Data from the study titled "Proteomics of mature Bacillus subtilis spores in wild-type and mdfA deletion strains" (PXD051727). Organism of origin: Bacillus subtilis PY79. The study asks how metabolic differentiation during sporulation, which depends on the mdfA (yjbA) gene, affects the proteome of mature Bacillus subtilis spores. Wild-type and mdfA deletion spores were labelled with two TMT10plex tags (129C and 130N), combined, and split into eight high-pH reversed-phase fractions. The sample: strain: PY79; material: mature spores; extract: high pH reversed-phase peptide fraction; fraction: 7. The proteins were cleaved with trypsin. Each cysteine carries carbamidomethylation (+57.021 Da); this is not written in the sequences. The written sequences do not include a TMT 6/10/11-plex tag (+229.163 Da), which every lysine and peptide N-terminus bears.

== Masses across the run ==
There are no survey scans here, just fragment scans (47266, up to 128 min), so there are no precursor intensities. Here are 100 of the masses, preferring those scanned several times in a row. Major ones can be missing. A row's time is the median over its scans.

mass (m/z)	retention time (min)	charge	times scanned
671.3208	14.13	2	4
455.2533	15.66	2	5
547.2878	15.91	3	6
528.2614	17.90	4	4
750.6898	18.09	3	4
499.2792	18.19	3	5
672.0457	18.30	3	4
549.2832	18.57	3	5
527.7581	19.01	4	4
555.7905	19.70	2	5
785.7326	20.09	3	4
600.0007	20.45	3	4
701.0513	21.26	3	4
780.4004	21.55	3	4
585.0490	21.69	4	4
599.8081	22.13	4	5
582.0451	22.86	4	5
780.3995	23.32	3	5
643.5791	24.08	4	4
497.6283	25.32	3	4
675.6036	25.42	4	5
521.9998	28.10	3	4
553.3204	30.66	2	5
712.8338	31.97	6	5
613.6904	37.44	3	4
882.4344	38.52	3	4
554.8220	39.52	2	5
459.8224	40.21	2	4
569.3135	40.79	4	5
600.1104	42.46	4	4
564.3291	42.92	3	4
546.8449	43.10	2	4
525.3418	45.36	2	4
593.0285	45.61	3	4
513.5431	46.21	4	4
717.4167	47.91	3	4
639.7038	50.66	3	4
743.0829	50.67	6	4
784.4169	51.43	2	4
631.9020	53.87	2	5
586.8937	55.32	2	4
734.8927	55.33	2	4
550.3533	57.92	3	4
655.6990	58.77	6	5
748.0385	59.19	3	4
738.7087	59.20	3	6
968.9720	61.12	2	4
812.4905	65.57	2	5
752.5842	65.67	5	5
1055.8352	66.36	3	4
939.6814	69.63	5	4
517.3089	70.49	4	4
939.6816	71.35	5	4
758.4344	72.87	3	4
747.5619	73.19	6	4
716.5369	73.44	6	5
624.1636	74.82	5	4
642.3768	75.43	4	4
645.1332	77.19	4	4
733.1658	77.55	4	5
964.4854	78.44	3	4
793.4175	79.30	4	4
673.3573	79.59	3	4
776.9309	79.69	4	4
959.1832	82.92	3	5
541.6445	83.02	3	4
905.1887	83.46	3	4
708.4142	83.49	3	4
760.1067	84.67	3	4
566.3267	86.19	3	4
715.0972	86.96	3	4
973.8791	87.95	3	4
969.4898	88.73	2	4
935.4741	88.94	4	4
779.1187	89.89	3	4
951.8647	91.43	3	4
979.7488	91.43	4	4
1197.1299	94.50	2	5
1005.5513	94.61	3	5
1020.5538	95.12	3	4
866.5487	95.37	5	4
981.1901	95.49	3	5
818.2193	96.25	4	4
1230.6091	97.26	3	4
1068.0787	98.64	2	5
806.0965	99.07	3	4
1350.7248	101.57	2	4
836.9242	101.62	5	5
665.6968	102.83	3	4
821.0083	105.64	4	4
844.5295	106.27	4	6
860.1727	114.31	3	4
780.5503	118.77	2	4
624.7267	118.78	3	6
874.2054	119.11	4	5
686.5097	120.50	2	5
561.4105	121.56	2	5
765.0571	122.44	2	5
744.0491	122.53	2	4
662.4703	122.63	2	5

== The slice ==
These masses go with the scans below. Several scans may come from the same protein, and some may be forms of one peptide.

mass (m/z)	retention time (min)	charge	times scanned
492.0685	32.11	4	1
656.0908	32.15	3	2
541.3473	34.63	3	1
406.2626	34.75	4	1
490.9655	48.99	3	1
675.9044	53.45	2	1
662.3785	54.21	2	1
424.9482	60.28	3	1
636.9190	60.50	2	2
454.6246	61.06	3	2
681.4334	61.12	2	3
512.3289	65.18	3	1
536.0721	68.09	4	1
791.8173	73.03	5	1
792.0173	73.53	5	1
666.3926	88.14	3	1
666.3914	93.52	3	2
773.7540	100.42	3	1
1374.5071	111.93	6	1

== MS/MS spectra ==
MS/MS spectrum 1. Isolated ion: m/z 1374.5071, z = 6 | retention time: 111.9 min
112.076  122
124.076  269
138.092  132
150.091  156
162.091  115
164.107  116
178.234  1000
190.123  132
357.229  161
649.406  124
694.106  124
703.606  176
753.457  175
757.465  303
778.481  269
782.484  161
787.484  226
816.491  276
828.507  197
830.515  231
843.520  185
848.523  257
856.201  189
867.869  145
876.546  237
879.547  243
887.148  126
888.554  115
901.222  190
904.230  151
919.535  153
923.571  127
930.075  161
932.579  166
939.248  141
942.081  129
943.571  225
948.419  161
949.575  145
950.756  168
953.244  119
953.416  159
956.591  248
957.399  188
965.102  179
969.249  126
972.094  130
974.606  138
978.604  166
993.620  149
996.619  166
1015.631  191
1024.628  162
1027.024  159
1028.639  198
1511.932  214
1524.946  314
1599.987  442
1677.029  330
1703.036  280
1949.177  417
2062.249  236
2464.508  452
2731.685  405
Peptide call: no peptide assigned

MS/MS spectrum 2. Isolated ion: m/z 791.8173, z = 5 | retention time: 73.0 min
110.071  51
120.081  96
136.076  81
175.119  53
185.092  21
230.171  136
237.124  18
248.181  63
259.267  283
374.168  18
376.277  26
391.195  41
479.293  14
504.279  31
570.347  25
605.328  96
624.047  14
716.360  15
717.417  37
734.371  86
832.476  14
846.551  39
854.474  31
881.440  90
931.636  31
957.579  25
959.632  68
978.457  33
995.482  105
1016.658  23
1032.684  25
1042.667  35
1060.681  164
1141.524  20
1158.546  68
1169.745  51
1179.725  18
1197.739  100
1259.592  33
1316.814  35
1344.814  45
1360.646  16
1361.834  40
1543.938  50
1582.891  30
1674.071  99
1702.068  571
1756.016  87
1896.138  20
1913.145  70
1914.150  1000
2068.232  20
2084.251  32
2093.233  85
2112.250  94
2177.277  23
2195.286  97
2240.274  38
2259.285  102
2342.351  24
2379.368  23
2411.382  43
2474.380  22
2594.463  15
Peptide call: KTGTLTHFKPDPTM(ox)FSTTTYNFETLSER picked at isotope +1 (confident)
Source protein: DNA topoisomerase 4 subunit B (parE, Q59192)
Annotated peaks:
110.071  51 "immonium H"
120.081  96 "immonium F"
136.076  81 "immonium Y"
175.119  53 "y1+"
185.092  21 "unknown"
230.171  136 "intact tag"
237.124  18 "unknown"
248.181  63 "unknown"
259.267  283 "unknown"
374.168  18 "y3-NH3+"
376.277  26 "unknown"
391.195  41 "y3+"
479.293  14 "unknown"
504.279  31 "y4+"
570.347  25 "int. KPD"
605.328  96 "y5+"
624.047  14 "unknown"
716.360  15 "y6-H2O+"
717.417  37 "int. FKPD"
734.371  86 "y6+"
832.476  14 "unknown"
846.551  39 "b4+"
854.474  31 "unknown"
881.440  90 "y7+"
931.636  31 "a5+"
957.579  25 "b11++"
959.632  68 "b5+"
978.457  33 "y8-NH3+"
995.482  105 "y8+"
1016.658  23 "unknown"
1032.684  25 "a6+"
1042.667  35 "b6-H2O+"
1060.681  164 "b6+"
1141.524  20 "y9-NH3+"
1158.546  68 "y9+"
1169.745  51 "a7+"
1179.725  18 "b7-H2O+"
1197.739  100 "b7+"
1259.592  33 "y10+"
1316.814  35 "a8+"
1344.814  45 "b8+"
1360.646  16 "y11+"
1361.834  40 "unknown"
1543.938  50 "unknown"
1582.891  30 "unknown"
1674.071  99 "a9+"
1702.068  571 "b9+"
1756.016  87 "unknown"
1896.138  20 "b11-H2O+"
1913.145  70 "unknown"
1914.150  1000 "b11+"
2068.232  20 "unknown"
2084.251  32 "a13+"
2093.233  85 "unknown"
2112.250  94 "b13+"
2177.277  23 "unknown"
2195.286  97 "b14-CH4SO+"
2240.274  38 "unknown"
2259.285  102 "b14+"
2342.351  24 "b15-CH4SO+"
2379.368  23 "unknown"
2411.382  43 "unknown"
2474.380  22 "unknown"
2594.463  15 "unknown"

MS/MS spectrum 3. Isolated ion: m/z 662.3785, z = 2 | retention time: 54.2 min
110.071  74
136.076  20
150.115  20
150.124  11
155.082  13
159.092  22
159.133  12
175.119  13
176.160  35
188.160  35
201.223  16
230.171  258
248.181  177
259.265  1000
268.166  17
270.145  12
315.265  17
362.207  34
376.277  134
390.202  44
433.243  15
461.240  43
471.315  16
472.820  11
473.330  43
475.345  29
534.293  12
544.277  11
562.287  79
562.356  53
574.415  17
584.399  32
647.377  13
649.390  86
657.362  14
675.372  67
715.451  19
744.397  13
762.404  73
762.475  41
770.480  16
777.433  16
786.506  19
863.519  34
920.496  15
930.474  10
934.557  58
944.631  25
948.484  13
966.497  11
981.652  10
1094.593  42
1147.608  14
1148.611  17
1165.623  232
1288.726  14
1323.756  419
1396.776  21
Peptide call: CATLSWK (confident)
Source protein: Zinc-dependent sulfurtransferase SufU (sufU, O32163)
Annotated peaks:
110.071  74 "unknown"
136.076  20 "unknown"
150.115  20 "unknown"
150.124  11 "unknown"
155.082  13 "unknown"
159.092  22 "immonium W"
159.133  12 "unknown"
175.119  13 "unknown"
176.160  35 "unknown"
188.160  35 "unknown"
201.223  16 "unknown"
230.171  258 "intact tag"
248.181  177 "unknown"
259.265  1000 "unknown"
268.166  17 "unknown"
270.145  12 "unknown"
315.265  17 "unknown"
362.207  34 "a1+"
376.277  134 "y1+"
390.202  44 "b1+"
433.243  15 "a2+"
461.240  43 "b2+"
471.315  16 "unknown"
472.820  11 "unknown"
473.330  43 "unknown"
475.345  29 "unknown"
534.293  12 "a3+"
544.277  11 "b3-H2O+"
562.287  79 "b3+"
562.356  53 "y2+"
574.415  17 "unknown"
584.399  32 "unknown"
647.377  13 "a4+"
649.390  86 "y3+"
657.362  14 "b4-H2O+"
675.372  67 "b4+"
715.451  19 "unknown"
744.397  13 "b5-H2O+"
762.404  73 "b5+"
762.475  41 "y4+"
770.480  16 "unknown"
777.433  16 "unknown"
786.506  19 "unknown"
863.519  34 "y5+"
920.496  15 "unknown"
930.474  10 "b6-H2O+"
934.557  58 "y6+"
944.631  25 "unknown"
948.484  13 "b6+"
966.497  11 "unknown"
981.652  10 "unknown"
1094.593  42 "unknown"
1147.608  14 "unknown"
1148.611  17 "unknown"
1165.623  232 "unknown"
1288.726  14 "unknown"
1323.756  419 "prec+"
1396.776  21 "unknown"

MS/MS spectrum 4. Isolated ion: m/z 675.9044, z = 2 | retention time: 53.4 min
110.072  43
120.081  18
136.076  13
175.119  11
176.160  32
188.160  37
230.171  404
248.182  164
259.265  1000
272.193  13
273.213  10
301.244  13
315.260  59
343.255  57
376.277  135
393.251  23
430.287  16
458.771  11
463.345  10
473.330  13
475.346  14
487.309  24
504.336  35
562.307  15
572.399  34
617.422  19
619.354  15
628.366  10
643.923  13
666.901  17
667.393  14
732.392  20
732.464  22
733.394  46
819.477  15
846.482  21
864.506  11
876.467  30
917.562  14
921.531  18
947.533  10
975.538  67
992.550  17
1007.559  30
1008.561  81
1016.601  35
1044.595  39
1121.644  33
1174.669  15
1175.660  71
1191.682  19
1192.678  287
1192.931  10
Peptide call: ISGMNLQK picked at isotope +2 (probable)
Source protein: Uncharacterized membrane protein YmfM (ymfM, O31771)
Annotated peaks:
110.072  43 "unknown"
120.081  18 "unknown"
136.076  13 "unknown"
175.119  11 "unknown"
176.160  32 "unknown"
188.160  37 "unknown"
230.171  404 "intact tag"
248.182  164 "unknown"
259.265  1000 "unknown"
272.193  13 "unknown"
273.213  10 "unknown"
301.244  13 "unknown"
315.260  59 "a1+"
343.255  57 "b1+"
376.277  135 "y1+"
393.251  23 "unknown"
430.287  16 "b2+"
458.771  11 "unknown"
463.345  10 "unknown"
473.330  13 "unknown"
475.346  14 "unknown"
487.309  24 "b3+"
504.336  35 "y2+"
562.307  15 "unknown"
572.399  34 "unknown"
617.422  19 "y3+"
619.354  15 "unknown"
628.366  10 "unknown"
643.923  13 "unknown"
666.901  17 "unknown"
667.393  14 "unknown"
732.392  20 "b5+"
732.464  22 "unknown"
733.394  46 "b5+ 13C"
819.477  15 "unknown"
846.482  21 "unknown"
864.506  11 "unknown"
876.467  30 "unknown"
917.562  14 "unknown"
921.531  18 "unknown"
947.533  10 "unknown"
975.538  67 "unknown"
992.550  17 "unknown"
1007.559  30 "unknown"
1008.561  81 "unknown"
1016.601  35 "unknown"
1044.595  39 "unknown"
1121.644  33 "unknown"
1174.669  15 "unknown"
1175.660  71 "unknown"
1191.682  19 "unknown"
1192.678  287 "unknown"
1192.931  10 "unknown"

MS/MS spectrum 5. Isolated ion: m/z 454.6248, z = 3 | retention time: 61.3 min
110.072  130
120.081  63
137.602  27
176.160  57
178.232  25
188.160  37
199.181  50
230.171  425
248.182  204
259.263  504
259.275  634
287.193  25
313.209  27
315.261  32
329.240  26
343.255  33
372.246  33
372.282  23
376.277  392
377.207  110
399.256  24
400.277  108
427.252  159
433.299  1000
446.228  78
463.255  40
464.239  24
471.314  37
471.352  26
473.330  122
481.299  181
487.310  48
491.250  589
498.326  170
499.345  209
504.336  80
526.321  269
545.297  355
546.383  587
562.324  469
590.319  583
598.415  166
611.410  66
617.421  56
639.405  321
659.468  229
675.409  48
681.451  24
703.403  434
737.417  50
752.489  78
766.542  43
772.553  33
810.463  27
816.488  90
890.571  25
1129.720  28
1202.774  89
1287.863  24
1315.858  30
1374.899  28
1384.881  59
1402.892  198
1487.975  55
Peptide call: M(ox)NVLIIGK (confident)
Source protein: Phosphoribosylamine--glycine ligase (purD, P12039)
Annotated peaks:
110.072  130 "unknown"
120.081  63 "unknown"
137.602  27 "unknown"
176.160  57 "unknown"
178.232  25 "unknown"
188.160  37 "unknown"
199.181  50 "unknown"
230.171  425 "intact tag"
248.182  204 "unknown"
259.263  504 "unknown"
259.275  634 "unknown"
287.193  25 "unknown"
313.209  27 "unknown"
315.261  32 "unknown"
329.240  26 "unknown"
343.255  33 "unknown"
372.246  33 "unknown"
372.282  23 "unknown"
376.277  392 "y1+"
377.207  110 "b1+"
399.256  24 "unknown"
400.277  108 "unknown"
427.252  159 "b2-CH4SO+"
433.299  1000 "y2+"
446.228  78 "unknown"
463.255  40 "a2+"
464.239  24 "unknown"
471.314  37 "unknown"
471.352  26 "unknown"
473.330  122 "unknown"
481.299  181 "unknown"
487.310  48 "unknown"
491.250  589 "b2+"
498.326  170 "unknown"
499.345  209 "unknown"
504.336  80 "unknown"
526.321  269 "b3-CH4SO+"
545.297  355 "unknown"
546.383  587 "y3+"
562.324  469 "a3+"
590.319  583 "b3+"
598.415  166 "unknown"
611.410  66 "unknown"
617.421  56 "unknown"
639.405  321 "b4-CH4SO+"
659.468  229 "y4+"
675.409  48 "a4+"
681.451  24 "unknown"
703.403  434 "b4+"
737.417  50 "unknown"
752.489  78 "b5-CH4SO+"
766.542  43 "unknown"
772.553  33 "y5+"
810.463  27 "unknown"
816.488  90 "b5+"
890.571  25 "unknown"
1129.720  28 "unknown"
1202.774  89 "unknown"
1287.863  24 "unknown"
1315.858  30 "unknown"
1374.899  28 "unknown"
1384.881  59 "unknown"
1402.892  198 "unknown"
1487.975  55 "unknown"

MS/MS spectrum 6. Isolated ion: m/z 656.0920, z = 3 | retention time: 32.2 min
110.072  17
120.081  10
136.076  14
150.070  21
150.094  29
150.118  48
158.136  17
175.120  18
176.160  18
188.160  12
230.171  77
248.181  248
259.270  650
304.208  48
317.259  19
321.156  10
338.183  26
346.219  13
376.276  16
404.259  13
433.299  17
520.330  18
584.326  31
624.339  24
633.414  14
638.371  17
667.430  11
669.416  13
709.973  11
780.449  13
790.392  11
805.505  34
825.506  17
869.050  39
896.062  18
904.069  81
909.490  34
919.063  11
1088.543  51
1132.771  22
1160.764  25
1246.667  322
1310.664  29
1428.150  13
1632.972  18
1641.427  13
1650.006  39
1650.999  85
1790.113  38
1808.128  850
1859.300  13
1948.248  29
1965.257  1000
Peptide call: KKSEATLSGK picked at isotope +1 (probable)
Source protein: DNA topoisomerase 4 subunit B (parE, Q59192)
Annotated peaks:
110.072  17 "unknown"
120.081  10 "unknown"
136.076  14 "unknown"
150.070  21 "unknown"
150.094  29 "unknown"
150.118  48 "unknown"
158.136  17 "unknown"
175.120  18 "unknown"
176.160  18 "unknown"
188.160  12 "unknown"
230.171  77 "intact tag"
248.181  248 "unknown"
259.270  650 "unknown"
304.208  48 "unknown"
317.259  19 "unknown"
321.156  10 "unknown"
338.183  26 "unknown"
346.219  13 "unknown"
376.276  16 "y1+"
404.259  13 "unknown"
433.299  17 "y2+"
520.330  18 "y3+"
584.326  31 "unknown"
624.339  24 "unknown"
633.414  14 "y4+"
638.371  17 "unknown"
667.430  11 "unknown"
669.416  13 "unknown"
709.973  11 "unknown"
780.449  13 "unknown"
790.392  11 "unknown"
805.505  34 "y6+"
825.506  17 "unknown"
869.050  39 "unknown"
896.062  18 "unknown"
904.069  81 "unknown"
909.490  34 "unknown"
919.063  11 "unknown"
1088.543  51 "unknown"
1132.771  22 "a4+"
1160.764  25 "b4+"
1246.667  322 "unknown"
1310.664  29 "unknown"
1428.150  13 "unknown"
1632.972  18 "unknown"
1641.427  13 "unknown"
1650.006  39 "unknown"
1650.999  85 "unknown"
1790.113  38 "unknown"
1808.128  850 "unknown"
1859.300  13 "unknown"
1948.248  29 "unknown"
1965.257  1000 "prec+"

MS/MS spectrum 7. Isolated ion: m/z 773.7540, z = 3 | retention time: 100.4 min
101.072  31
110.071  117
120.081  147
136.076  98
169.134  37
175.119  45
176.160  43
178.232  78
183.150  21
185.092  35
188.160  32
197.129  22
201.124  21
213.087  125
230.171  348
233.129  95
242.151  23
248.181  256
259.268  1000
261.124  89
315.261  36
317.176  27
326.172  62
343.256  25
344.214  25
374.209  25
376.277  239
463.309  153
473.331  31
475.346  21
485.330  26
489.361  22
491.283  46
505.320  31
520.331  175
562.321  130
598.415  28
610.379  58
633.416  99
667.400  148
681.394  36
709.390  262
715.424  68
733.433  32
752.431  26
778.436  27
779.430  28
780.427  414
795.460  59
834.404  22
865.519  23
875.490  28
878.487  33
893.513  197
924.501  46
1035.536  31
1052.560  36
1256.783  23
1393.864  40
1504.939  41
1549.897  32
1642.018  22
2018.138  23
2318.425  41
Peptide call: NFAFAIPYLQEQGFSK picked at isotope +1 (probable)
Source protein: Glycerol-3-phosphate transporter (glpT, P37948)
Annotated peaks:
101.072  31 "immonium Q"
110.071  117 "unknown"
120.081  147 "immonium F"
136.076  98 "immonium Y"
169.134  37 "unknown"
175.119  45 "unknown"
176.160  43 "unknown"
178.232  78 "unknown"
183.150  21 "unknown"
185.092  35 "unknown"
188.160  32 "unknown"
197.129  22 "unknown"
201.124  21 "unknown"
213.087  125 "unknown"
230.171  348 "intact tag"
233.129  95 "unknown"
242.151  23 "unknown"
248.181  256 "unknown"
259.268  1000 "unknown"
261.124  89 "unknown"
315.261  36 "unknown"
317.176  27 "unknown"
326.172  62 "unknown"
343.256  25 "unknown"
344.214  25 "b1+"
374.209  25 "int. IPY"
376.277  239 "y1+"
463.309  153 "y2+"
473.331  31 "unknown"
475.346  21 "unknown"
485.330  26 "unknown"
489.361  22 "unknown"
491.283  46 "b2+"
505.320  31 "unknown"
520.331  175 "unknown"
562.321  130 "b3+"
598.415  28 "unknown"
610.379  58 "y3+"
633.416  99 "unknown"
667.400  148 "y4+"
681.394  36 "a4+"
709.390  262 "b4+"
715.424  68 "unknown"
733.433  32 "unknown"
752.431  26 "a5+"
778.436  27 "y5-NH3+"
779.430  28 "unknown"
780.427  414 "b5+"
795.460  59 "y5+"
834.404  22 "unknown"
865.519  23 "a6+"
875.490  28 "unknown"
878.487  33 "unknown"
893.513  197 "b6+"
924.501  46 "y6+"
1035.536  31 "y7-NH3+"
1052.560  36 "y7+"
1256.783  23 "unknown"
1393.864  40 "unknown"
1504.939  41 "unknown"
1549.897  32 "unknown"
1642.018  22 "unknown"
2018.138  23 "unknown"
2318.425  41 "unknown"

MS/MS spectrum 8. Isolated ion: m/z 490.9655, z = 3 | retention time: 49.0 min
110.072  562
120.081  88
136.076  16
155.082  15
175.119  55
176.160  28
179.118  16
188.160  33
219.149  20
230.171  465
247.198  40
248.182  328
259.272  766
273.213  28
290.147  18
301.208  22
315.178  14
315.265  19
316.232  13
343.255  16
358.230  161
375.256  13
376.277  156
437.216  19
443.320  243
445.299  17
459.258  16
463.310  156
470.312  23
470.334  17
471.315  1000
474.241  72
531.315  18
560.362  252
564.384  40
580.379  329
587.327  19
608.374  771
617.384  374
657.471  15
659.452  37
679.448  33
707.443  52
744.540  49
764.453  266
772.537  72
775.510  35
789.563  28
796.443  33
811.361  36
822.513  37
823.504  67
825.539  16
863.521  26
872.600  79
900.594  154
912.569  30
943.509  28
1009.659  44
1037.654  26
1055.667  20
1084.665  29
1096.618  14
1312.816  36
Peptide call: AGLHVFGPSK (confident)
Source protein: Phosphoribosylamine--glycine ligase (purD, P12039)
Annotated peaks:
110.072  562 "immonium H"
120.081  88 "immonium F"
136.076  16 "unknown"
155.082  15 "int. GP"
175.119  55 "unknown"
176.160  28 "unknown"
179.118  16 "unknown"
188.160  33 "unknown"
219.149  20 "unknown"
230.171  465 "intact tag"
247.198  40 "unknown"
248.182  328 "unknown"
259.272  766 "unknown"
273.213  28 "a1+"
290.147  18 "unknown"
301.208  22 "b1+"
315.178  14 "unknown"
315.265  19 "unknown"
316.232  13 "unknown"
343.255  16 "unknown"
358.230  161 "b2+"
375.256  13 "unknown"
376.277  156 "y1+"
437.216  19 "unknown"
443.320  243 "a3+"
445.299  17 "y2-H2O+"
459.258  16 "unknown"
463.310  156 "y2+"
470.312  23 "unknown"
470.334  17 "unknown"
471.315  1000 "b3+"
474.241  72 "unknown"
531.315  18 "unknown"
560.362  252 "y3+"
564.384  40 "unknown"
580.379  329 "a4+"
587.327  19 "unknown"
608.374  771 "b4+"
617.384  374 "y4+"
657.471  15 "unknown"
659.452  37 "unknown"
679.448  33 "a5+"
707.443  52 "b5+"
744.540  49 "unknown"
764.453  266 "y5+"
772.537  72 "unknown"
775.510  35 "unknown"
789.563  28 "unknown"
796.443  33 "unknown"
811.361  36 "unknown"
822.513  37 "unknown"
823.504  67 "unknown"
825.539  16 "unknown"
863.521  26 "y6+"
872.600  79 "unknown"
900.594  154 "unknown"
912.569  30 "unknown"
943.509  28 "unknown"
1009.659  44 "unknown"
1037.654  26 "unknown"
1055.667  20 "unknown"
1084.665  29 "unknown"
1096.618  14 "unknown"
1312.816  36 "unknown"

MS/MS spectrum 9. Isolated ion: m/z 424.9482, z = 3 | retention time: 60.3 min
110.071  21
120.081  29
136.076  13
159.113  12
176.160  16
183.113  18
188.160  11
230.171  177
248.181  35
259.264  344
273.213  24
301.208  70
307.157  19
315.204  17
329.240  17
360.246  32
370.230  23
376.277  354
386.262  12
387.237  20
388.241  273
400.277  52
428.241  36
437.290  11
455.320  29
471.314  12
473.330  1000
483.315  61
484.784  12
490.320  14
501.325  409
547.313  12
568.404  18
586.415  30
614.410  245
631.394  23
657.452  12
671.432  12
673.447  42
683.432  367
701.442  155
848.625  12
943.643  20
Peptide call: ASILSVPK (confident)
Source protein: L-cystine transport system permease protein TcyB (tcyB, P42200)
Annotated peaks:
110.071  21 "unknown"
120.081  29 "unknown"
136.076  13 "unknown"
159.113  12 "unknown"
176.160  16 "unknown"
183.113  18 "unknown"
188.160  11 "unknown"
230.171  177 "intact tag"
248.181  35 "unknown"
259.264  344 "unknown"
273.213  24 "a1+"
301.208  70 "b1+"
307.157  19 "unknown"
315.204  17 "unknown"
329.240  17 "unknown"
360.246  32 "a2+"
370.230  23 "b2-H2O+"
376.277  354 "y1+"
386.262  12 "unknown"
387.237  20 "unknown"
388.241  273 "b2+"
400.277  52 "unknown"
428.241  36 "unknown"
437.290  11 "unknown"
455.320  29 "y2-H2O+"
471.314  12 "unknown"
473.330  1000 "y2+"
483.315  61 "b3-H2O+"
484.784  12 "unknown"
490.320  14 "unknown"
501.325  409 "b3+"
547.313  12 "unknown"
568.404  18 "unknown"
586.415  30 "a4+"
614.410  245 "b4+"
631.394  23 "unknown"
657.452  12 "unknown"
671.432  12 "unknown"
673.447  42 "a5+"
683.432  367 "b5-H2O+"
701.442  155 "b5+"
848.625  12 "unknown"
943.643  20 "unknown"

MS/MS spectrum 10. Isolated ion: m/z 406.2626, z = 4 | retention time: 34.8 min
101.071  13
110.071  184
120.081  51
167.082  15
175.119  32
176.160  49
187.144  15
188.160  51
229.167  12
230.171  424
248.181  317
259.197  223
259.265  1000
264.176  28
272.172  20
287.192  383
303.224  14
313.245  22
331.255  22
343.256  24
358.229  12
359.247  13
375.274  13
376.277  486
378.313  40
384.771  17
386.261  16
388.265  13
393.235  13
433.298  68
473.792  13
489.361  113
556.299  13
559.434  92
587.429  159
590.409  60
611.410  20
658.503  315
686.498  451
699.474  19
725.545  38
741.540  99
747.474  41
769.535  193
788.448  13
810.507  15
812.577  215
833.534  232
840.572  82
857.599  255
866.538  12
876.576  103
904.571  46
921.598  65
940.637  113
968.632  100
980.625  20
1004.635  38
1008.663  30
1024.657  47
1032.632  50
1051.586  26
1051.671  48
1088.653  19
Peptide call: KVM(ox)AQTIK (confident)
Source protein: Uncharacterized membrane protein YmfM (ymfM, O31771)
Annotated peaks:
101.071  13 "immonium Q"
110.071  184 "unknown"
120.081  51 "unknown"
167.082  15 "unknown"
175.119  32 "unknown"
176.160  49 "unknown"
187.144  15 "unknown"
188.160  51 "unknown"
229.167  12 "unknown"
230.171  424 "intact tag"
248.181  317 "unknown"
259.197  223 "unknown"
259.265  1000 "unknown"
264.176  28 "unknown"
272.172  20 "unknown"
287.192  383 "y3-NH3++"
303.224  14 "unknown"
313.245  22 "unknown"
331.255  22 "unknown"
343.256  24 "unknown"
358.229  12 "unknown"
359.247  13 "y1-NH3+"
375.274  13 "unknown"
376.277  486 "y1+"
378.313  40 "unknown"
384.771  17 "unknown"
386.261  16 "unknown"
388.265  13 "unknown"
393.235  13 "unknown"
433.298  68 "unknown"
473.792  13 "unknown"
489.361  113 "y2+"
556.299  13 "unknown"
559.434  92 "a1+"
587.429  159 "b1+"
590.409  60 "y3+"
611.410  20 "unknown"
658.503  315 "a2+"
686.498  451 "b2+"
699.474  19 "unknown"
725.545  38 "unknown"
741.540  99 "unknown"
747.474  41 "unknown"
769.535  193 "b3-CH4SO+"
788.448  13 "unknown"
810.507  15 "unknown"
812.577  215 "unknown"
833.534  232 "b3+"
840.572  82 "b4-CH4SO+"
857.599  255 "unknown"
866.538  12 "unknown"
876.576  103 "a4+"
904.571  46 "b4+"
921.598  65 "unknown"
940.637  113 "unknown"
968.632  100 "b5-CH4SO+"
980.625  20 "unknown"
1004.635  38 "a5+"
1008.663  30 "unknown"
1024.657  47 "unknown"
1032.632  50 "b5+"
1051.586  26 "unknown"
1051.671  48 "unknown"
1088.653  19 "unknown"

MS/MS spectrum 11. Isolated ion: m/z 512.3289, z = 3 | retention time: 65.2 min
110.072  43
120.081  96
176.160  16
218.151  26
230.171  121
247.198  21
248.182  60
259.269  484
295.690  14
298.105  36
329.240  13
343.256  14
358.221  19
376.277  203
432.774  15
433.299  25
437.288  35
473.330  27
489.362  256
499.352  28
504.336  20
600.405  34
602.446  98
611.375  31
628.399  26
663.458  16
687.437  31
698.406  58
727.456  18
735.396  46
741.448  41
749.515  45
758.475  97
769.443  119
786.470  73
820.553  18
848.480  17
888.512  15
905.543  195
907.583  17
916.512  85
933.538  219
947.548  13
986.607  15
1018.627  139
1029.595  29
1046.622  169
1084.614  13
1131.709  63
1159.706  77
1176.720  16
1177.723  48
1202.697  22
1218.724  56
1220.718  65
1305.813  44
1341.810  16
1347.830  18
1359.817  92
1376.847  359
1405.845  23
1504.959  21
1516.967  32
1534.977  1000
Peptide call: LRESAFLLK (confident)
Source protein: DNA topoisomerase 4 subunit B (parE, Q59192)
Annotated peaks:
110.072  43 "unknown"
120.081  96 "immonium F"
176.160  16 "unknown"
218.151  26 "unknown"
230.171  121 "intact tag"
247.198  21 "unknown"
248.182  60 "unknown"
259.269  484 "unknown"
295.690  14 "unknown"
298.105  36 "unknown"
329.240  13 "unknown"
343.256  14 "b1+"
358.221  19 "b4++"
376.277  203 "y1+"
432.774  15 "unknown"
433.299  25 "unknown"
437.288  35 "unknown"
473.330  27 "unknown"
489.362  256 "y2+"
499.352  28 "unknown"
504.336  20 "unknown"
600.405  34 "a3+"
602.446  98 "y3+"
611.375  31 "b3-NH3+"
628.399  26 "b3+"
663.458  16 "unknown"
687.437  31 "unknown"
698.406  58 "b4-NH3+"
727.456  18 "unknown"
735.396  46 "unknown"
741.448  41 "unknown"
749.515  45 "y4+"
758.475  97 "a5+"
769.443  119 "b5-NH3+"
786.470  73 "b5+"
820.553  18 "y5+"
848.480  17 "unknown"
888.512  15 "unknown"
905.543  195 "a6+"
907.583  17 "y6+"
916.512  85 "b6-NH3+"
933.538  219 "b6+"
947.548  13 "unknown"
986.607  15 "unknown"
1018.627  139 "a7+"
1029.595  29 "b7-NH3+"
1046.622  169 "b7+"
1084.614  13 "unknown"
1131.709  63 "a8+"
1159.706  77 "b8+"
1176.720  16 "unknown"
1177.723  48 "unknown"
1202.697  22 "unknown"
1218.724  56 "unknown"
1220.718  65 "unknown"
1305.813  44 "unknown"
1341.810  16 "unknown"
1347.830  18 "unknown"
1359.817  92 "unknown"
1376.847  359 "unknown"
1405.845  23 "unknown"
1504.959  21 "unknown"
1516.967  32 "unknown"
1534.977  1000 "prec+"

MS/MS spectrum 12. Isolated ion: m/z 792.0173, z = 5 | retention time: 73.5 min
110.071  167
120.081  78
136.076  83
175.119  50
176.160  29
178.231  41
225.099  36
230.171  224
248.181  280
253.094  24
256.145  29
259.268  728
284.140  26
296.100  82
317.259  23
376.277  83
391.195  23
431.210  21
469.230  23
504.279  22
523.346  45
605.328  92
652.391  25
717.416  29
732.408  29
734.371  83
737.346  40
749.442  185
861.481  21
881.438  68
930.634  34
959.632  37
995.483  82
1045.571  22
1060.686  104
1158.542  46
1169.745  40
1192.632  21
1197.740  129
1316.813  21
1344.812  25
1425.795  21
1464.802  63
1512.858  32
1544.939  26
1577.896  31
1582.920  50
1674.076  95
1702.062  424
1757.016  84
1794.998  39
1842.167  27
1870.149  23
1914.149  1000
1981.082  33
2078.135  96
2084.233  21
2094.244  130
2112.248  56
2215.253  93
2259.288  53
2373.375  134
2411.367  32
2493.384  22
Peptide call: KTGTLTHFKPDPTM(ox)FSTTTYNFETLSER picked at isotope +2 (confident)
Source protein: DNA topoisomerase 4 subunit B (parE, Q59192)
Annotated peaks:
110.071  167 "immonium H"
120.081  78 "immonium F"
136.076  83 "immonium Y"
175.119  50 "y1+"
176.160  29 "unknown"
178.231  41 "unknown"
225.099  36 "unknown"
230.171  224 "intact tag"
248.181  280 "unknown"
253.094  24 "unknown"
256.145  29 "unknown"
259.268  728 "unknown"
284.140  26 "unknown"
296.100  82 "unknown"
317.259  23 "unknown"
376.277  83 "unknown"
391.195  23 "y3+"
431.210  21 "unknown"
469.230  23 "unknown"
504.279  22 "y4+"
523.346  45 "unknown"
605.328  92 "y5+"
652.391  25 "unknown"
717.416  29 "int. FKPD"
732.408  29 "unknown"
734.371  83 "y6+"
737.346  40 "unknown"
749.442  185 "unknown"
861.481  21 "unknown"
881.438  68 "y7+"
930.634  34 "unknown"
959.632  37 "b5+"
995.483  82 "y8+"
1045.571  22 "unknown"
1060.686  104 "b6+"
1158.542  46 "y9+"
1169.745  40 "a7+"
1192.632  21 "unknown"
1197.740  129 "b7+"
1316.813  21 "a8+"
1344.812  25 "b8+"
1425.795  21 "unknown"
1464.802  63 "unknown"
1512.858  32 "unknown"
1544.939  26 "unknown"
1577.896  31 "unknown"
1582.920  50 "unknown"
1674.076  95 "a9+"
1702.062  424 "b9+"
1757.016  84 "unknown"
1794.998  39 "unknown"
1842.167  27 "unknown"
1870.149  23 "unknown"
1914.149  1000 "b11+"
1981.082  33 "unknown"
2078.135  96 "unknown"
2084.233  21 "unknown"
2094.244  130 "b13-H2O+"
2112.248  56 "b13+"
2215.253  93 "unknown"
2259.288  53 "b14+"
2373.375  134 "unknown"
2411.367  32 "unknown"
2493.384  22 "b16+"

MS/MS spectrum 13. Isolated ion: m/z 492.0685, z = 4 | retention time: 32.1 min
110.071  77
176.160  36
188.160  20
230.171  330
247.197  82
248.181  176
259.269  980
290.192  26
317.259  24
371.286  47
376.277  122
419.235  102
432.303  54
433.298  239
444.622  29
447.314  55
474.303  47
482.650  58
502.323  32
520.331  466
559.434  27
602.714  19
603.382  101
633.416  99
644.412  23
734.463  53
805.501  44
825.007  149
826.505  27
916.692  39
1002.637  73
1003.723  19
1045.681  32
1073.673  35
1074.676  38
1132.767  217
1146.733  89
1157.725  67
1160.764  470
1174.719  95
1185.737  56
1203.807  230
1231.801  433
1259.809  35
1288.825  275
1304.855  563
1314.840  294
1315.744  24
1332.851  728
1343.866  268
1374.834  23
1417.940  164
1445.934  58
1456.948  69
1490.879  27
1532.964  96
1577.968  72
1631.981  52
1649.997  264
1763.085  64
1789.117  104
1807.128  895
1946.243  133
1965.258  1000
Peptide call: KKSEATLSGK (confident)
Source protein: DNA topoisomerase 4 subunit B (parE, Q59192)
Annotated peaks:
110.071  77 "unknown"
176.160  36 "unknown"
188.160  20 "unknown"
230.171  330 "intact tag"
247.197  82 "unknown"
248.181  176 "unknown"
259.269  980 "unknown"
290.192  26 "unknown"
317.259  24 "unknown"
371.286  47 "unknown"
376.277  122 "y1+"
419.235  102 "unknown"
432.303  54 "unknown"
433.298  239 "y2+"
444.622  29 "unknown"
447.314  55 "unknown"
474.303  47 "unknown"
482.650  58 "b7+++"
502.323  32 "y3-H2O+"
520.331  466 "y3+"
559.434  27 "a1+"
602.714  19 "unknown"
603.382  101 "unknown"
633.416  99 "y4+"
644.412  23 "unknown"
734.463  53 "y5+"
805.501  44 "y6+"
825.007  149 "unknown"
826.505  27 "unknown"
916.692  39 "a2+"
1002.637  73 "unknown"
1003.723  19 "a3+"
1045.681  32 "unknown"
1073.673  35 "unknown"
1074.676  38 "unknown"
1132.767  217 "a4+"
1146.733  89 "unknown"
1157.725  67 "unknown"
1160.764  470 "b4+"
1174.719  95 "unknown"
1185.737  56 "unknown"
1203.807  230 "a5+"
1231.801  433 "b5+"
1259.809  35 "unknown"
1288.825  275 "unknown"
1304.855  563 "a6+"
1314.840  294 "b6-H2O+"
1315.744  24 "unknown"
1332.851  728 "b6+"
1343.866  268 "unknown"
1374.834  23 "unknown"
1417.940  164 "a7+"
1445.934  58 "b7+"
1456.948  69 "unknown"
1490.879  27 "unknown"
1532.964  96 "b8+"
1577.968  72 "unknown"
1631.981  52 "unknown"
1649.997  264 "unknown"
1763.085  64 "unknown"
1789.117  104 "unknown"
1807.128  895 "unknown"
1946.243  133 "unknown"
1965.258  1000 "prec+"

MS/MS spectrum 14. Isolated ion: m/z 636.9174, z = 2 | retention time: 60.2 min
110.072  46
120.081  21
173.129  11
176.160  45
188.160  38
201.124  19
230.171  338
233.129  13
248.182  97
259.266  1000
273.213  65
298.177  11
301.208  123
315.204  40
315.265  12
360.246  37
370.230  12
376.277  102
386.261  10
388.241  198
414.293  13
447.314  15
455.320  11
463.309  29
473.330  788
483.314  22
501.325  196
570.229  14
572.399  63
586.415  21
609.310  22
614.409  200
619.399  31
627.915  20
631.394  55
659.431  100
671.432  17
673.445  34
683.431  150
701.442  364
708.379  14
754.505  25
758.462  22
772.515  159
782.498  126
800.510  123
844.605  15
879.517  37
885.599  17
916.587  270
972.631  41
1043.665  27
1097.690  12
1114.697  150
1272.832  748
Same neutral mass as scan 9, in a different charge state and at about the same time. The peaks in common include scan 9's b1+, b2+, b3+, b4+, b5+, y1+ and y2+.
Peptide call: ASILSVPK (confident)
Source protein: L-cystine transport system permease protein TcyB (tcyB, P42200)
Annotated peaks:
110.072  46 "unknown"
120.081  21 "unknown"
173.129  11 "int. SI-CO"
176.160  45 "unknown"
188.160  38 "unknown"
201.124  19 "int. SI"
230.171  338 "intact tag"
233.129  13 "unknown"
248.182  97 "unknown"
259.266  1000 "unknown"
273.213  65 "a1+"
298.177  11 "unknown"
301.208  123 "b1+"
315.204  40 "unknown"
315.265  12 "unknown"
360.246  37 "a2+"
370.230  12 "b2-H2O+"
376.277  102 "y1+"
386.261  10 "unknown"
388.241  198 "b2+"
414.293  13 "unknown"
447.314  15 "unknown"
455.320  11 "y2-H2O+"
463.309  29 "unknown"
473.330  788 "y2+"
483.314  22 "b3-H2O+"
501.325  196 "b3+"
570.229  14 "unknown"
572.399  63 "y3+"
586.415  21 "a4+"
609.310  22 "unknown"
614.409  200 "b4+"
619.399  31 "unknown"
627.915  20 "prec-H2O++"
631.394  55 "unknown"
659.431  100 "y4+"
671.432  17 "unknown"
673.445  34 "a5+"
683.431  150 "b5-H2O+"
701.442  364 "b5+"
708.379  14 "unknown"
754.505  25 "y5-H2O+"
758.462  22 "unknown"
772.515  159 "y5+"
782.498  126 "b6-H2O+"
800.510  123 "b6+"
844.605  15 "unknown"
879.517  37 "unknown"
885.599  17 "y6+"
916.587  270 "unknown"
972.631  41 "y7+"
1043.665  27 "unknown"
1097.690  12 "unknown"
1114.697  150 "unknown"
1272.832  748 "prec+"

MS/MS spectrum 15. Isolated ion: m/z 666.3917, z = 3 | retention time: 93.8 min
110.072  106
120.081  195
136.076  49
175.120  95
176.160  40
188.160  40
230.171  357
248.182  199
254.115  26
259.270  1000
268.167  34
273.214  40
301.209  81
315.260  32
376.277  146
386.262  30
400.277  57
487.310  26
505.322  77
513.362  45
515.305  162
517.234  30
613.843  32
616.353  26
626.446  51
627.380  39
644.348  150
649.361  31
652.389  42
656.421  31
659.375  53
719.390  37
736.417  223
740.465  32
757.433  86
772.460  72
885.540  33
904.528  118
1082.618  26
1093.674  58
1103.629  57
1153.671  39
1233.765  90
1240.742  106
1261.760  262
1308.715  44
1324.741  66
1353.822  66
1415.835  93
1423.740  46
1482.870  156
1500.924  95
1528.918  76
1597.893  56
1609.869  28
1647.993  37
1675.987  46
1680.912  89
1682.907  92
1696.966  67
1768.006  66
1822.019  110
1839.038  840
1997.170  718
Peptide call: AVDEIFKPGLFFR (confident)
Source protein: Phosphoribosylamine--glycine ligase (purD, P12039)
Annotated peaks:
110.072  106 "unknown"
120.081  195 "immonium F"
136.076  49 "unknown"
175.120  95 "y1+"
176.160  40 "unknown"
188.160  40 "unknown"
230.171  357 "intact tag"
248.182  199 "unknown"
254.115  26 "unknown"
259.270  1000 "unknown"
268.167  34 "int. PGL"
273.214  40 "a1+"
301.209  81 "b1+"
315.260  32 "unknown"
376.277  146 "unknown"
386.262  30 "unknown"
400.277  57 "b2+"
487.310  26 "a3+"
505.322  77 "unknown"
513.362  45 "unknown"
515.305  162 "b3+"
517.234  30 "unknown"
613.843  32 "unknown"
616.353  26 "a4+"
626.446  51 "unknown"
627.380  39 "unknown"
644.348  150 "b4+"
649.361  31 "unknown"
652.389  42 "unknown"
656.421  31 "unknown"
659.375  53 "unknown"
719.390  37 "y6-NH3+"
736.417  223 "y6+"
740.465  32 "unknown"
757.433  86 "b5+"
772.460  72 "unknown"
885.540  33 "unknown"
904.528  118 "unknown"
1082.618  26 "unknown"
1093.674  58 "y7+"
1103.629  57 "unknown"
1153.671  39 "unknown"
1233.765  90 "a7+"
1240.742  106 "y8+"
1261.760  262 "b7+"
1308.715  44 "unknown"
1324.741  66 "unknown"
1353.822  66 "y9+"
1415.835  93 "b9+"
1423.740  46 "unknown"
1482.870  156 "y10+"
1500.924  95 "a10+"
1528.918  76 "b10+"
1597.893  56 "y11+"
1609.869  28 "unknown"
1647.993  37 "a11+"
1675.987  46 "b11+"
1680.912  89 "unknown"
1682.907  92 "unknown"
1696.966  67 "y12+"
1768.006  66 "unknown"
1822.019  110 "unknown"
1839.038  840 "unknown"
1997.170  718 "prec+"

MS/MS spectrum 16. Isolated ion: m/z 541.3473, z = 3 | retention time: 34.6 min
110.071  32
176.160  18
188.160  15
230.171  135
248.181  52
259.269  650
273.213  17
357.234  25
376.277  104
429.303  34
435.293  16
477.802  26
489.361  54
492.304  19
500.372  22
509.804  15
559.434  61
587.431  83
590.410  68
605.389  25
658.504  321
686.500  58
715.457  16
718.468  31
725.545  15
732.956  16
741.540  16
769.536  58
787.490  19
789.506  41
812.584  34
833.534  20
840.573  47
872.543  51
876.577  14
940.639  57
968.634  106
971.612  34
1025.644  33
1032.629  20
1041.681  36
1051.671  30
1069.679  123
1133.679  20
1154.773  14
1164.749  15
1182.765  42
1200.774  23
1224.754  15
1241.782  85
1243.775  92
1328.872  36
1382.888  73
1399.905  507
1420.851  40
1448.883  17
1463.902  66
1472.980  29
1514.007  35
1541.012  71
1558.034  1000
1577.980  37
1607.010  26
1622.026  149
The same neutral mass as scan 10, in a different charge state and at about the same time. The peaks in common include that scan's b1+, b2+, b3+, b5+, y1+, y2+ and y3+.
Peptide call: KVM(ox)AQTIK (confident)
Source protein: Uncharacterized membrane protein YmfM (ymfM, O31771)
Annotated peaks:
110.071  32 "unknown"
176.160  18 "unknown"
188.160  15 "unknown"
230.171  135 "intact tag"
248.181  52 "unknown"
259.269  650 "unknown"
273.213  17 "unknown"
357.234  25 "unknown"
376.277  104 "y1+"
429.303  34 "unknown"
435.293  16 "unknown"
477.802  26 "unknown"
489.361  54 "y2+"
492.304  19 "unknown"
500.372  22 "unknown"
509.804  15 "unknown"
559.434  61 "a1+"
587.431  83 "b1+"
590.410  68 "y3+"
605.389  25 "unknown"
658.504  321 "a2+"
686.500  58 "b2+"
715.457  16 "unknown"
718.468  31 "y4+"
725.545  15 "unknown"
732.956  16 "unknown"
741.540  16 "unknown"
769.536  58 "b3-CH4SO+"
787.490  19 "unknown"
789.506  41 "y5+"
812.584  34 "unknown"
833.534  20 "b3+"
840.573  47 "b4-CH4SO+"
872.543  51 "y6-CH4SO+"
876.577  14 "unknown"
940.639  57 "unknown"
968.634  106 "b5-CH4SO+"
971.612  34 "y7-CH4SO+"
1025.644  33 "unknown"
1032.629  20 "b5+"
1041.681  36 "unknown"
1051.671  30 "unknown"
1069.679  123 "b6-CH4SO+"
1133.679  20 "b6+"
1154.773  14 "unknown"
1164.749  15 "unknown"
1182.765  42 "b7-CH4SO+"
1200.774  23 "unknown"
1224.754  15 "unknown"
1241.782  85 "unknown"
1243.775  92 "unknown"
1328.872  36 "unknown"
1382.888  73 "unknown"
1399.905  507 "unknown"
1420.851  40 "unknown"
1448.883  17 "unknown"
1463.902  66 "unknown"
1472.980  29 "unknown"
1514.007  35 "unknown"
1541.012  71 "unknown"
1558.034  1000 "unknown"
1577.980  37 "unknown"
1607.010  26 "unknown"
1622.026  149 "prec+"

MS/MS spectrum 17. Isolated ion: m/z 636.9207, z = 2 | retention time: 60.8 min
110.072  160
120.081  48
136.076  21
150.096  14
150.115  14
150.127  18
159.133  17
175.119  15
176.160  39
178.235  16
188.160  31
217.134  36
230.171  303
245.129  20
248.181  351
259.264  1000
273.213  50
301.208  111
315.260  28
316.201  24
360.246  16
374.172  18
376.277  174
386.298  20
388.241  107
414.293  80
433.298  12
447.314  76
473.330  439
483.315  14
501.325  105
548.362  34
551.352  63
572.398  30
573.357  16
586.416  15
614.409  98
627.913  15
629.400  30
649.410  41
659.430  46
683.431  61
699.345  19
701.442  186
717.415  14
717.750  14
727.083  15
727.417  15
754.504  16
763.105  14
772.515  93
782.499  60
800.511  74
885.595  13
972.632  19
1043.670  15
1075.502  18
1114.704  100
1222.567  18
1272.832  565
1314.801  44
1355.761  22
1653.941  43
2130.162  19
The same neutral mass as scan 9, at another charge and at about the same time. Shared peaks include that scan's b1+, b2+, b3+, b4+, b5+, y1+ and y2+.
Peptide call: ASILSVPK (confident)
Source protein: L-cystine transport system permease protein TcyB (tcyB, P42200)
Annotated peaks:
110.072  160 "unknown"
120.081  48 "unknown"
136.076  21 "unknown"
150.096  14 "unknown"
150.115  14 "unknown"
150.127  18 "unknown"
159.133  17 "unknown"
175.119  15 "unknown"
176.160  39 "unknown"
178.235  16 "unknown"
188.160  31 "unknown"
217.134  36 "unknown"
230.171  303 "intact tag"
245.129  20 "unknown"
248.181  351 "unknown"
259.264  1000 "unknown"
273.213  50 "a1+"
301.208  111 "b1+"
315.260  28 "unknown"
316.201  24 "unknown"
360.246  16 "a2+"
374.172  18 "unknown"
376.277  174 "y1+"
386.298  20 "unknown"
388.241  107 "b2+"
414.293  80 "unknown"
433.298  12 "unknown"
447.314  76 "unknown"
473.330  439 "y2+"
483.315  14 "b3-H2O+"
501.325  105 "b3+"
548.362  34 "unknown"
551.352  63 "unknown"
572.398  30 "y3+"
573.357  16 "unknown"
586.416  15 "a4+"
614.409  98 "b4+"
627.913  15 "prec-H2O++"
629.400  30 "unknown"
649.410  41 "unknown"
659.430  46 "y4+"
683.431  61 "b5-H2O+"
699.345  19 "unknown"
701.442  186 "b5+"
717.415  14 "unknown"
717.750  14 "unknown"
727.083  15 "unknown"
727.417  15 "unknown"
754.504  16 "y5-H2O+"
763.105  14 "unknown"
772.515  93 "y5+"
782.499  60 "b6-H2O+"
800.511  74 "b6+"
885.595  13 "y6+"
972.632  19 "y7+"
1043.670  15 "unknown"
1075.502  18 "unknown"
1114.704  100 "unknown"
1222.567  18 "unknown"
1272.832  565 "prec+"
1314.801  44 "unknown"
1355.761  22 "unknown"
1653.941  43 "unknown"
2130.162  19 "unknown"

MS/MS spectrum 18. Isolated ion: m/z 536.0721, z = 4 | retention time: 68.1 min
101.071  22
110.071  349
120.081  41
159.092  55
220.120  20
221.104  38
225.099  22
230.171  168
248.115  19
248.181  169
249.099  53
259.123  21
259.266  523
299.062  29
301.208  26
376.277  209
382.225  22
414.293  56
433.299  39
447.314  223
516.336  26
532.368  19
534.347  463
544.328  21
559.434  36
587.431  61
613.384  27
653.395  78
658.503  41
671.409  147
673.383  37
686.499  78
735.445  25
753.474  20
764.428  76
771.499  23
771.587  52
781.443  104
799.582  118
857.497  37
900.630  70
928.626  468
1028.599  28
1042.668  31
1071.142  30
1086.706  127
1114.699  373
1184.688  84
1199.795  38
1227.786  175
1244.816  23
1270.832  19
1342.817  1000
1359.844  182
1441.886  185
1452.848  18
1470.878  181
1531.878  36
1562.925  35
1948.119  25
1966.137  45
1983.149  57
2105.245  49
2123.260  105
Peptide call: KVIEWLDQHSAK (confident)
Source protein: Uncharacterized metallohydrolase YodQ (yodQ, O34984)
Annotated peaks:
101.071  22 "immonium Q"
110.071  349 "immonium H"
120.081  41 "unknown"
159.092  55 "immonium W"
220.120  20 "unknown"
221.104  38 "unknown"
225.099  22 "int. HS"
230.171  168 "intact tag"
248.115  19 "unknown"
248.181  169 "unknown"
249.099  53 "unknown"
259.123  21 "unknown"
259.266  523 "unknown"
299.062  29 "unknown"
301.208  26 "unknown"
376.277  209 "y1+"
382.225  22 "unknown"
414.293  56 "unknown"
433.299  39 "unknown"
447.314  223 "y2+"
516.336  26 "y3-H2O+"
532.368  19 "unknown"
534.347  463 "y3+"
544.328  21 "unknown"
559.434  36 "a1+"
587.431  61 "b1+"
613.384  27 "unknown"
653.395  78 "y4-H2O+"
658.503  41 "a2+"
671.409  147 "y4+"
673.383  37 "unknown"
686.499  78 "b2+"
735.445  25 "unknown"
753.474  20 "unknown"
764.428  76 "unknown"
771.499  23 "unknown"
771.587  52 "a3+"
781.443  104 "unknown"
799.582  118 "b3+"
857.497  37 "unknown"
900.630  70 "a4+"
928.626  468 "b4+"
1028.599  28 "unknown"
1042.668  31 "unknown"
1071.142  30 "prec++"
1086.706  127 "a5+"
1114.699  373 "b5+"
1184.688  84 "unknown"
1199.795  38 "a6+"
1227.786  175 "b6+"
1244.816  23 "unknown"
1270.832  19 "unknown"
1342.817  1000 "b7+"
1359.844  182 "unknown"
1441.886  185 "unknown"
1452.848  18 "unknown"
1470.878  181 "b8+"
1531.878  36 "unknown"
1562.925  35 "unknown"
1948.119  25 "unknown"
1966.137  45 "unknown"
1983.149  57 "unknown"
2105.245  49 "unknown"
2123.260  105 "unknown"

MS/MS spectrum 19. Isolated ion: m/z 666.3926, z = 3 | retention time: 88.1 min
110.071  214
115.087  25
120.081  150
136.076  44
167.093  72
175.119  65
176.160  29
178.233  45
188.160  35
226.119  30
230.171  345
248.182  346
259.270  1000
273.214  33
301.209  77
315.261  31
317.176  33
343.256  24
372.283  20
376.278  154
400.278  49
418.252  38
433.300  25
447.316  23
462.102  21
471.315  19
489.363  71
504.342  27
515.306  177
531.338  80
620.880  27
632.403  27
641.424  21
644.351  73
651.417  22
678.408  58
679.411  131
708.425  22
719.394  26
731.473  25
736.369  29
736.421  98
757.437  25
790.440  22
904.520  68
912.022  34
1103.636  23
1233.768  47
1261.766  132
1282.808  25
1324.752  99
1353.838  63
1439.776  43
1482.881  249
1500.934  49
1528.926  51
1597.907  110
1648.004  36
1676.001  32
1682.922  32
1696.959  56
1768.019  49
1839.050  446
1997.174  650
Same precursor as scan 15, but 6 min earlier. Shared peaks include scan 15's b10+, b11+, y1+, y6+, y9+, y10+, y11+ and y12+.
Peptide call: AVDEIFKPGLFFR (confident)
Source protein: Phosphoribosylamine--glycine ligase (purD, P12039)
Annotated peaks:
110.071  214 "unknown"
115.087  25 "unknown"
120.081  150 "immonium F"
136.076  44 "unknown"
167.093  72 "unknown"
175.119  65 "y1+"
176.160  29 "unknown"
178.233  45 "unknown"
188.160  35 "unknown"
226.119  30 "unknown"
230.171  345 "intact tag"
248.182  346 "unknown"
259.270  1000 "unknown"
273.214  33 "a1+"
301.209  77 "b1+"
315.261  31 "unknown"
317.176  33 "unknown"
343.256  24 "unknown"
372.283  20 "a2+"
376.278  154 "unknown"
400.278  49 "b2+"
418.252  38 "unknown"
433.300  25 "unknown"
447.316  23 "unknown"
462.102  21 "unknown"
471.315  19 "unknown"
489.363  71 "unknown"
504.342  27 "unknown"
515.306  177 "b3+"
531.338  80 "unknown"
620.880  27 "y8++"
632.403  27 "unknown"
641.424  21 "unknown"
644.351  73 "b4+"
651.417  22 "unknown"
678.408  58 "unknown"
679.411  131 "unknown"
708.425  22 "b9++"
719.394  26 "y6-NH3+"
731.473  25 "unknown"
736.369  29 "unknown"
736.421  98 "y6+"
757.437  25 "b5+"
790.440  22 "unknown"
904.520  68 "unknown"
912.022  34 "unknown"
1103.636  23 "unknown"
1233.768  47 "a7+"
1261.766  132 "b7+"
1282.808  25 "unknown"
1324.752  99 "unknown"
1353.838  63 "y9+"
1439.776  43 "unknown"
1482.881  249 "y10+"
1500.934  49 "a10+"
1528.926  51 "b10+"
1597.907  110 "y11+"
1648.004  36 "a11+"
1676.001  32 "b11+"
1682.922  32 "unknown"
1696.959  56 "y12+"
1768.019  49 "unknown"
1839.050  446 "unknown"
1997.174  650 "prec+"

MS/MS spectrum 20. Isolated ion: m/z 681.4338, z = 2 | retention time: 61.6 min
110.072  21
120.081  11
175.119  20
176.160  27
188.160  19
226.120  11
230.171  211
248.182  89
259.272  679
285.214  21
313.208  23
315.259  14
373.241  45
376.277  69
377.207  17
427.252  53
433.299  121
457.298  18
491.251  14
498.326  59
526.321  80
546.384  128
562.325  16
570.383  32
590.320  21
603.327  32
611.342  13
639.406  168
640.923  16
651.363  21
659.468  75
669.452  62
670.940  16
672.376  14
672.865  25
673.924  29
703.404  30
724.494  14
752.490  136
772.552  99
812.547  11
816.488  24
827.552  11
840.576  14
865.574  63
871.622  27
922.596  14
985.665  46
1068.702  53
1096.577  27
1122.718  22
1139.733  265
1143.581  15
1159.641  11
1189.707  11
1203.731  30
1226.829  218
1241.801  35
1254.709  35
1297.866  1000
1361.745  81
The same neutral mass as scan 5, at another charge and at about the same time. The peaks in common include scan 5's b3+, b4+, b5+, y1+, y2+, y3+, y4+ and y5+.
Peptide call: M(ox)NVLIIGK (probable)
Source protein: Phosphoribosylamine--glycine ligase (purD, P12039)
Annotated peaks:
110.072  21 "unknown"
120.081  11 "unknown"
175.119  20 "unknown"
176.160  27 "unknown"
188.160  19 "unknown"
226.120  11 "unknown"
230.171  211 "intact tag"
248.182  89 "unknown"
259.272  679 "unknown"
285.214  21 "unknown"
313.208  23 "unknown"
315.259  14 "unknown"
373.241  45 "unknown"
376.277  69 "y1+"
377.207  17 "b1+"
427.252  53 "b2-CH4SO+"
433.299  121 "y2+"
457.298  18 "unknown"
491.251  14 "b2+"
498.326  59 "unknown"
526.321  80 "b3-CH4SO+"
546.384  128 "y3+"
562.325  16 "a3+"
570.383  32 "unknown"
590.320  21 "b3+"
603.327  32 "unknown"
611.342  13 "unknown"
639.406  168 "b4-CH4SO+"
640.923  16 "unknown"
651.363  21 "unknown"
659.468  75 "y4+"
669.452  62 "unknown"
670.940  16 "unknown"
672.376  14 "unknown"
672.865  25 "unknown"
673.924  29 "unknown"
703.404  30 "b4+"
724.494  14 "unknown"
752.490  136 "b5-CH4SO+"
772.552  99 "y5+"
812.547  11 "unknown"
816.488  24 "b5+"
827.552  11 "unknown"
840.576  14 "unknown"
865.574  63 "b6-CH4SO+"
871.622  27 "y6+"
922.596  14 "b7-CH4SO+"
985.665  46 "y7+"
1068.702  53 "unknown"
1096.577  27 "unknown"
1122.718  22 "unknown"
1139.733  265 "unknown"
1143.581  15 "unknown"
1159.641  11 "unknown"
1189.707  11 "unknown"
1203.731  30 "unknown"
1226.829  218 "unknown"
1241.801  35 "unknown"
1254.709  35 "unknown"
1297.866  1000 "unknown"
1361.745  81 "unknown"

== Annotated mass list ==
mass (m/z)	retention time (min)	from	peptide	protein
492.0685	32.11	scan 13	KKSEATLSGK	parE
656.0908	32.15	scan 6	KKSEATLSGK picked at isotope +1	parE
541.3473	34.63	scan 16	KVM(ox)AQTIK	ymfM
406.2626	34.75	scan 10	KVM(ox)AQTIK	ymfM
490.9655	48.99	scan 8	AGLHVFGPSK	purD
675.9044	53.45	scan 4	ISGMNLQK picked at isotope +2	ymfM
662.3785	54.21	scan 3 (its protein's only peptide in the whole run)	CATLSWK	sufU (rests on one peptide)
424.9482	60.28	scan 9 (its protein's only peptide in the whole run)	ASILSVPK	tcyB (rests on one peptide)
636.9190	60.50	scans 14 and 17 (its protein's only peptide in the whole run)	ASILSVPK	tcyB (rests on one peptide)
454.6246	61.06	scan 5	M(ox)NVLIIGK	purD
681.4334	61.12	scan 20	M(ox)NVLIIGK	purD
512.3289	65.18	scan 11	LRESAFLLK	parE
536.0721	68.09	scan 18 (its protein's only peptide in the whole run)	KVIEWLDQHSAK	yodQ (rests on one peptide)
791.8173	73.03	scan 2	KTGTLTHFKPDPTM(ox)FSTTTYNFETLSER picked at isotope +1	parE
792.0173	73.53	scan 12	KTGTLTHFKPDPTM(ox)FSTTTYNFETLSER picked at isotope +2	parE
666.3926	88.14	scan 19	AVDEIFKPGLFFR	purD
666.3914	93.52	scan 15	AVDEIFKPGLFFR	purD
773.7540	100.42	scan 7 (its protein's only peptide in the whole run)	NFAFAIPYLQEQGFSK picked at isotope +1	glpT (rests on one peptide)
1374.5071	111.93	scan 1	unknown	-

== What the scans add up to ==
- Scans 2, 6, 11, 12 and 13: 3 peptides of DNA topoisomerase 4 subunit B (parE, Q59192). These scans cover residues 165-201 and 402-411 of its 655 residues.
- Scans 4, 10 and 16: 2 peptides of Uncharacterized membrane protein YmfM (ymfM, O31771). These scans cover residues 72-79 and 271-278 of its 288 residues.
- Scans 5, 8, 15, 19 and 20: 3 peptides of Phosphoribosylamine--glycine ligase (purD, P12039). These scans cover residues 1-8, 85-94 and 397-409 of its 422 residues.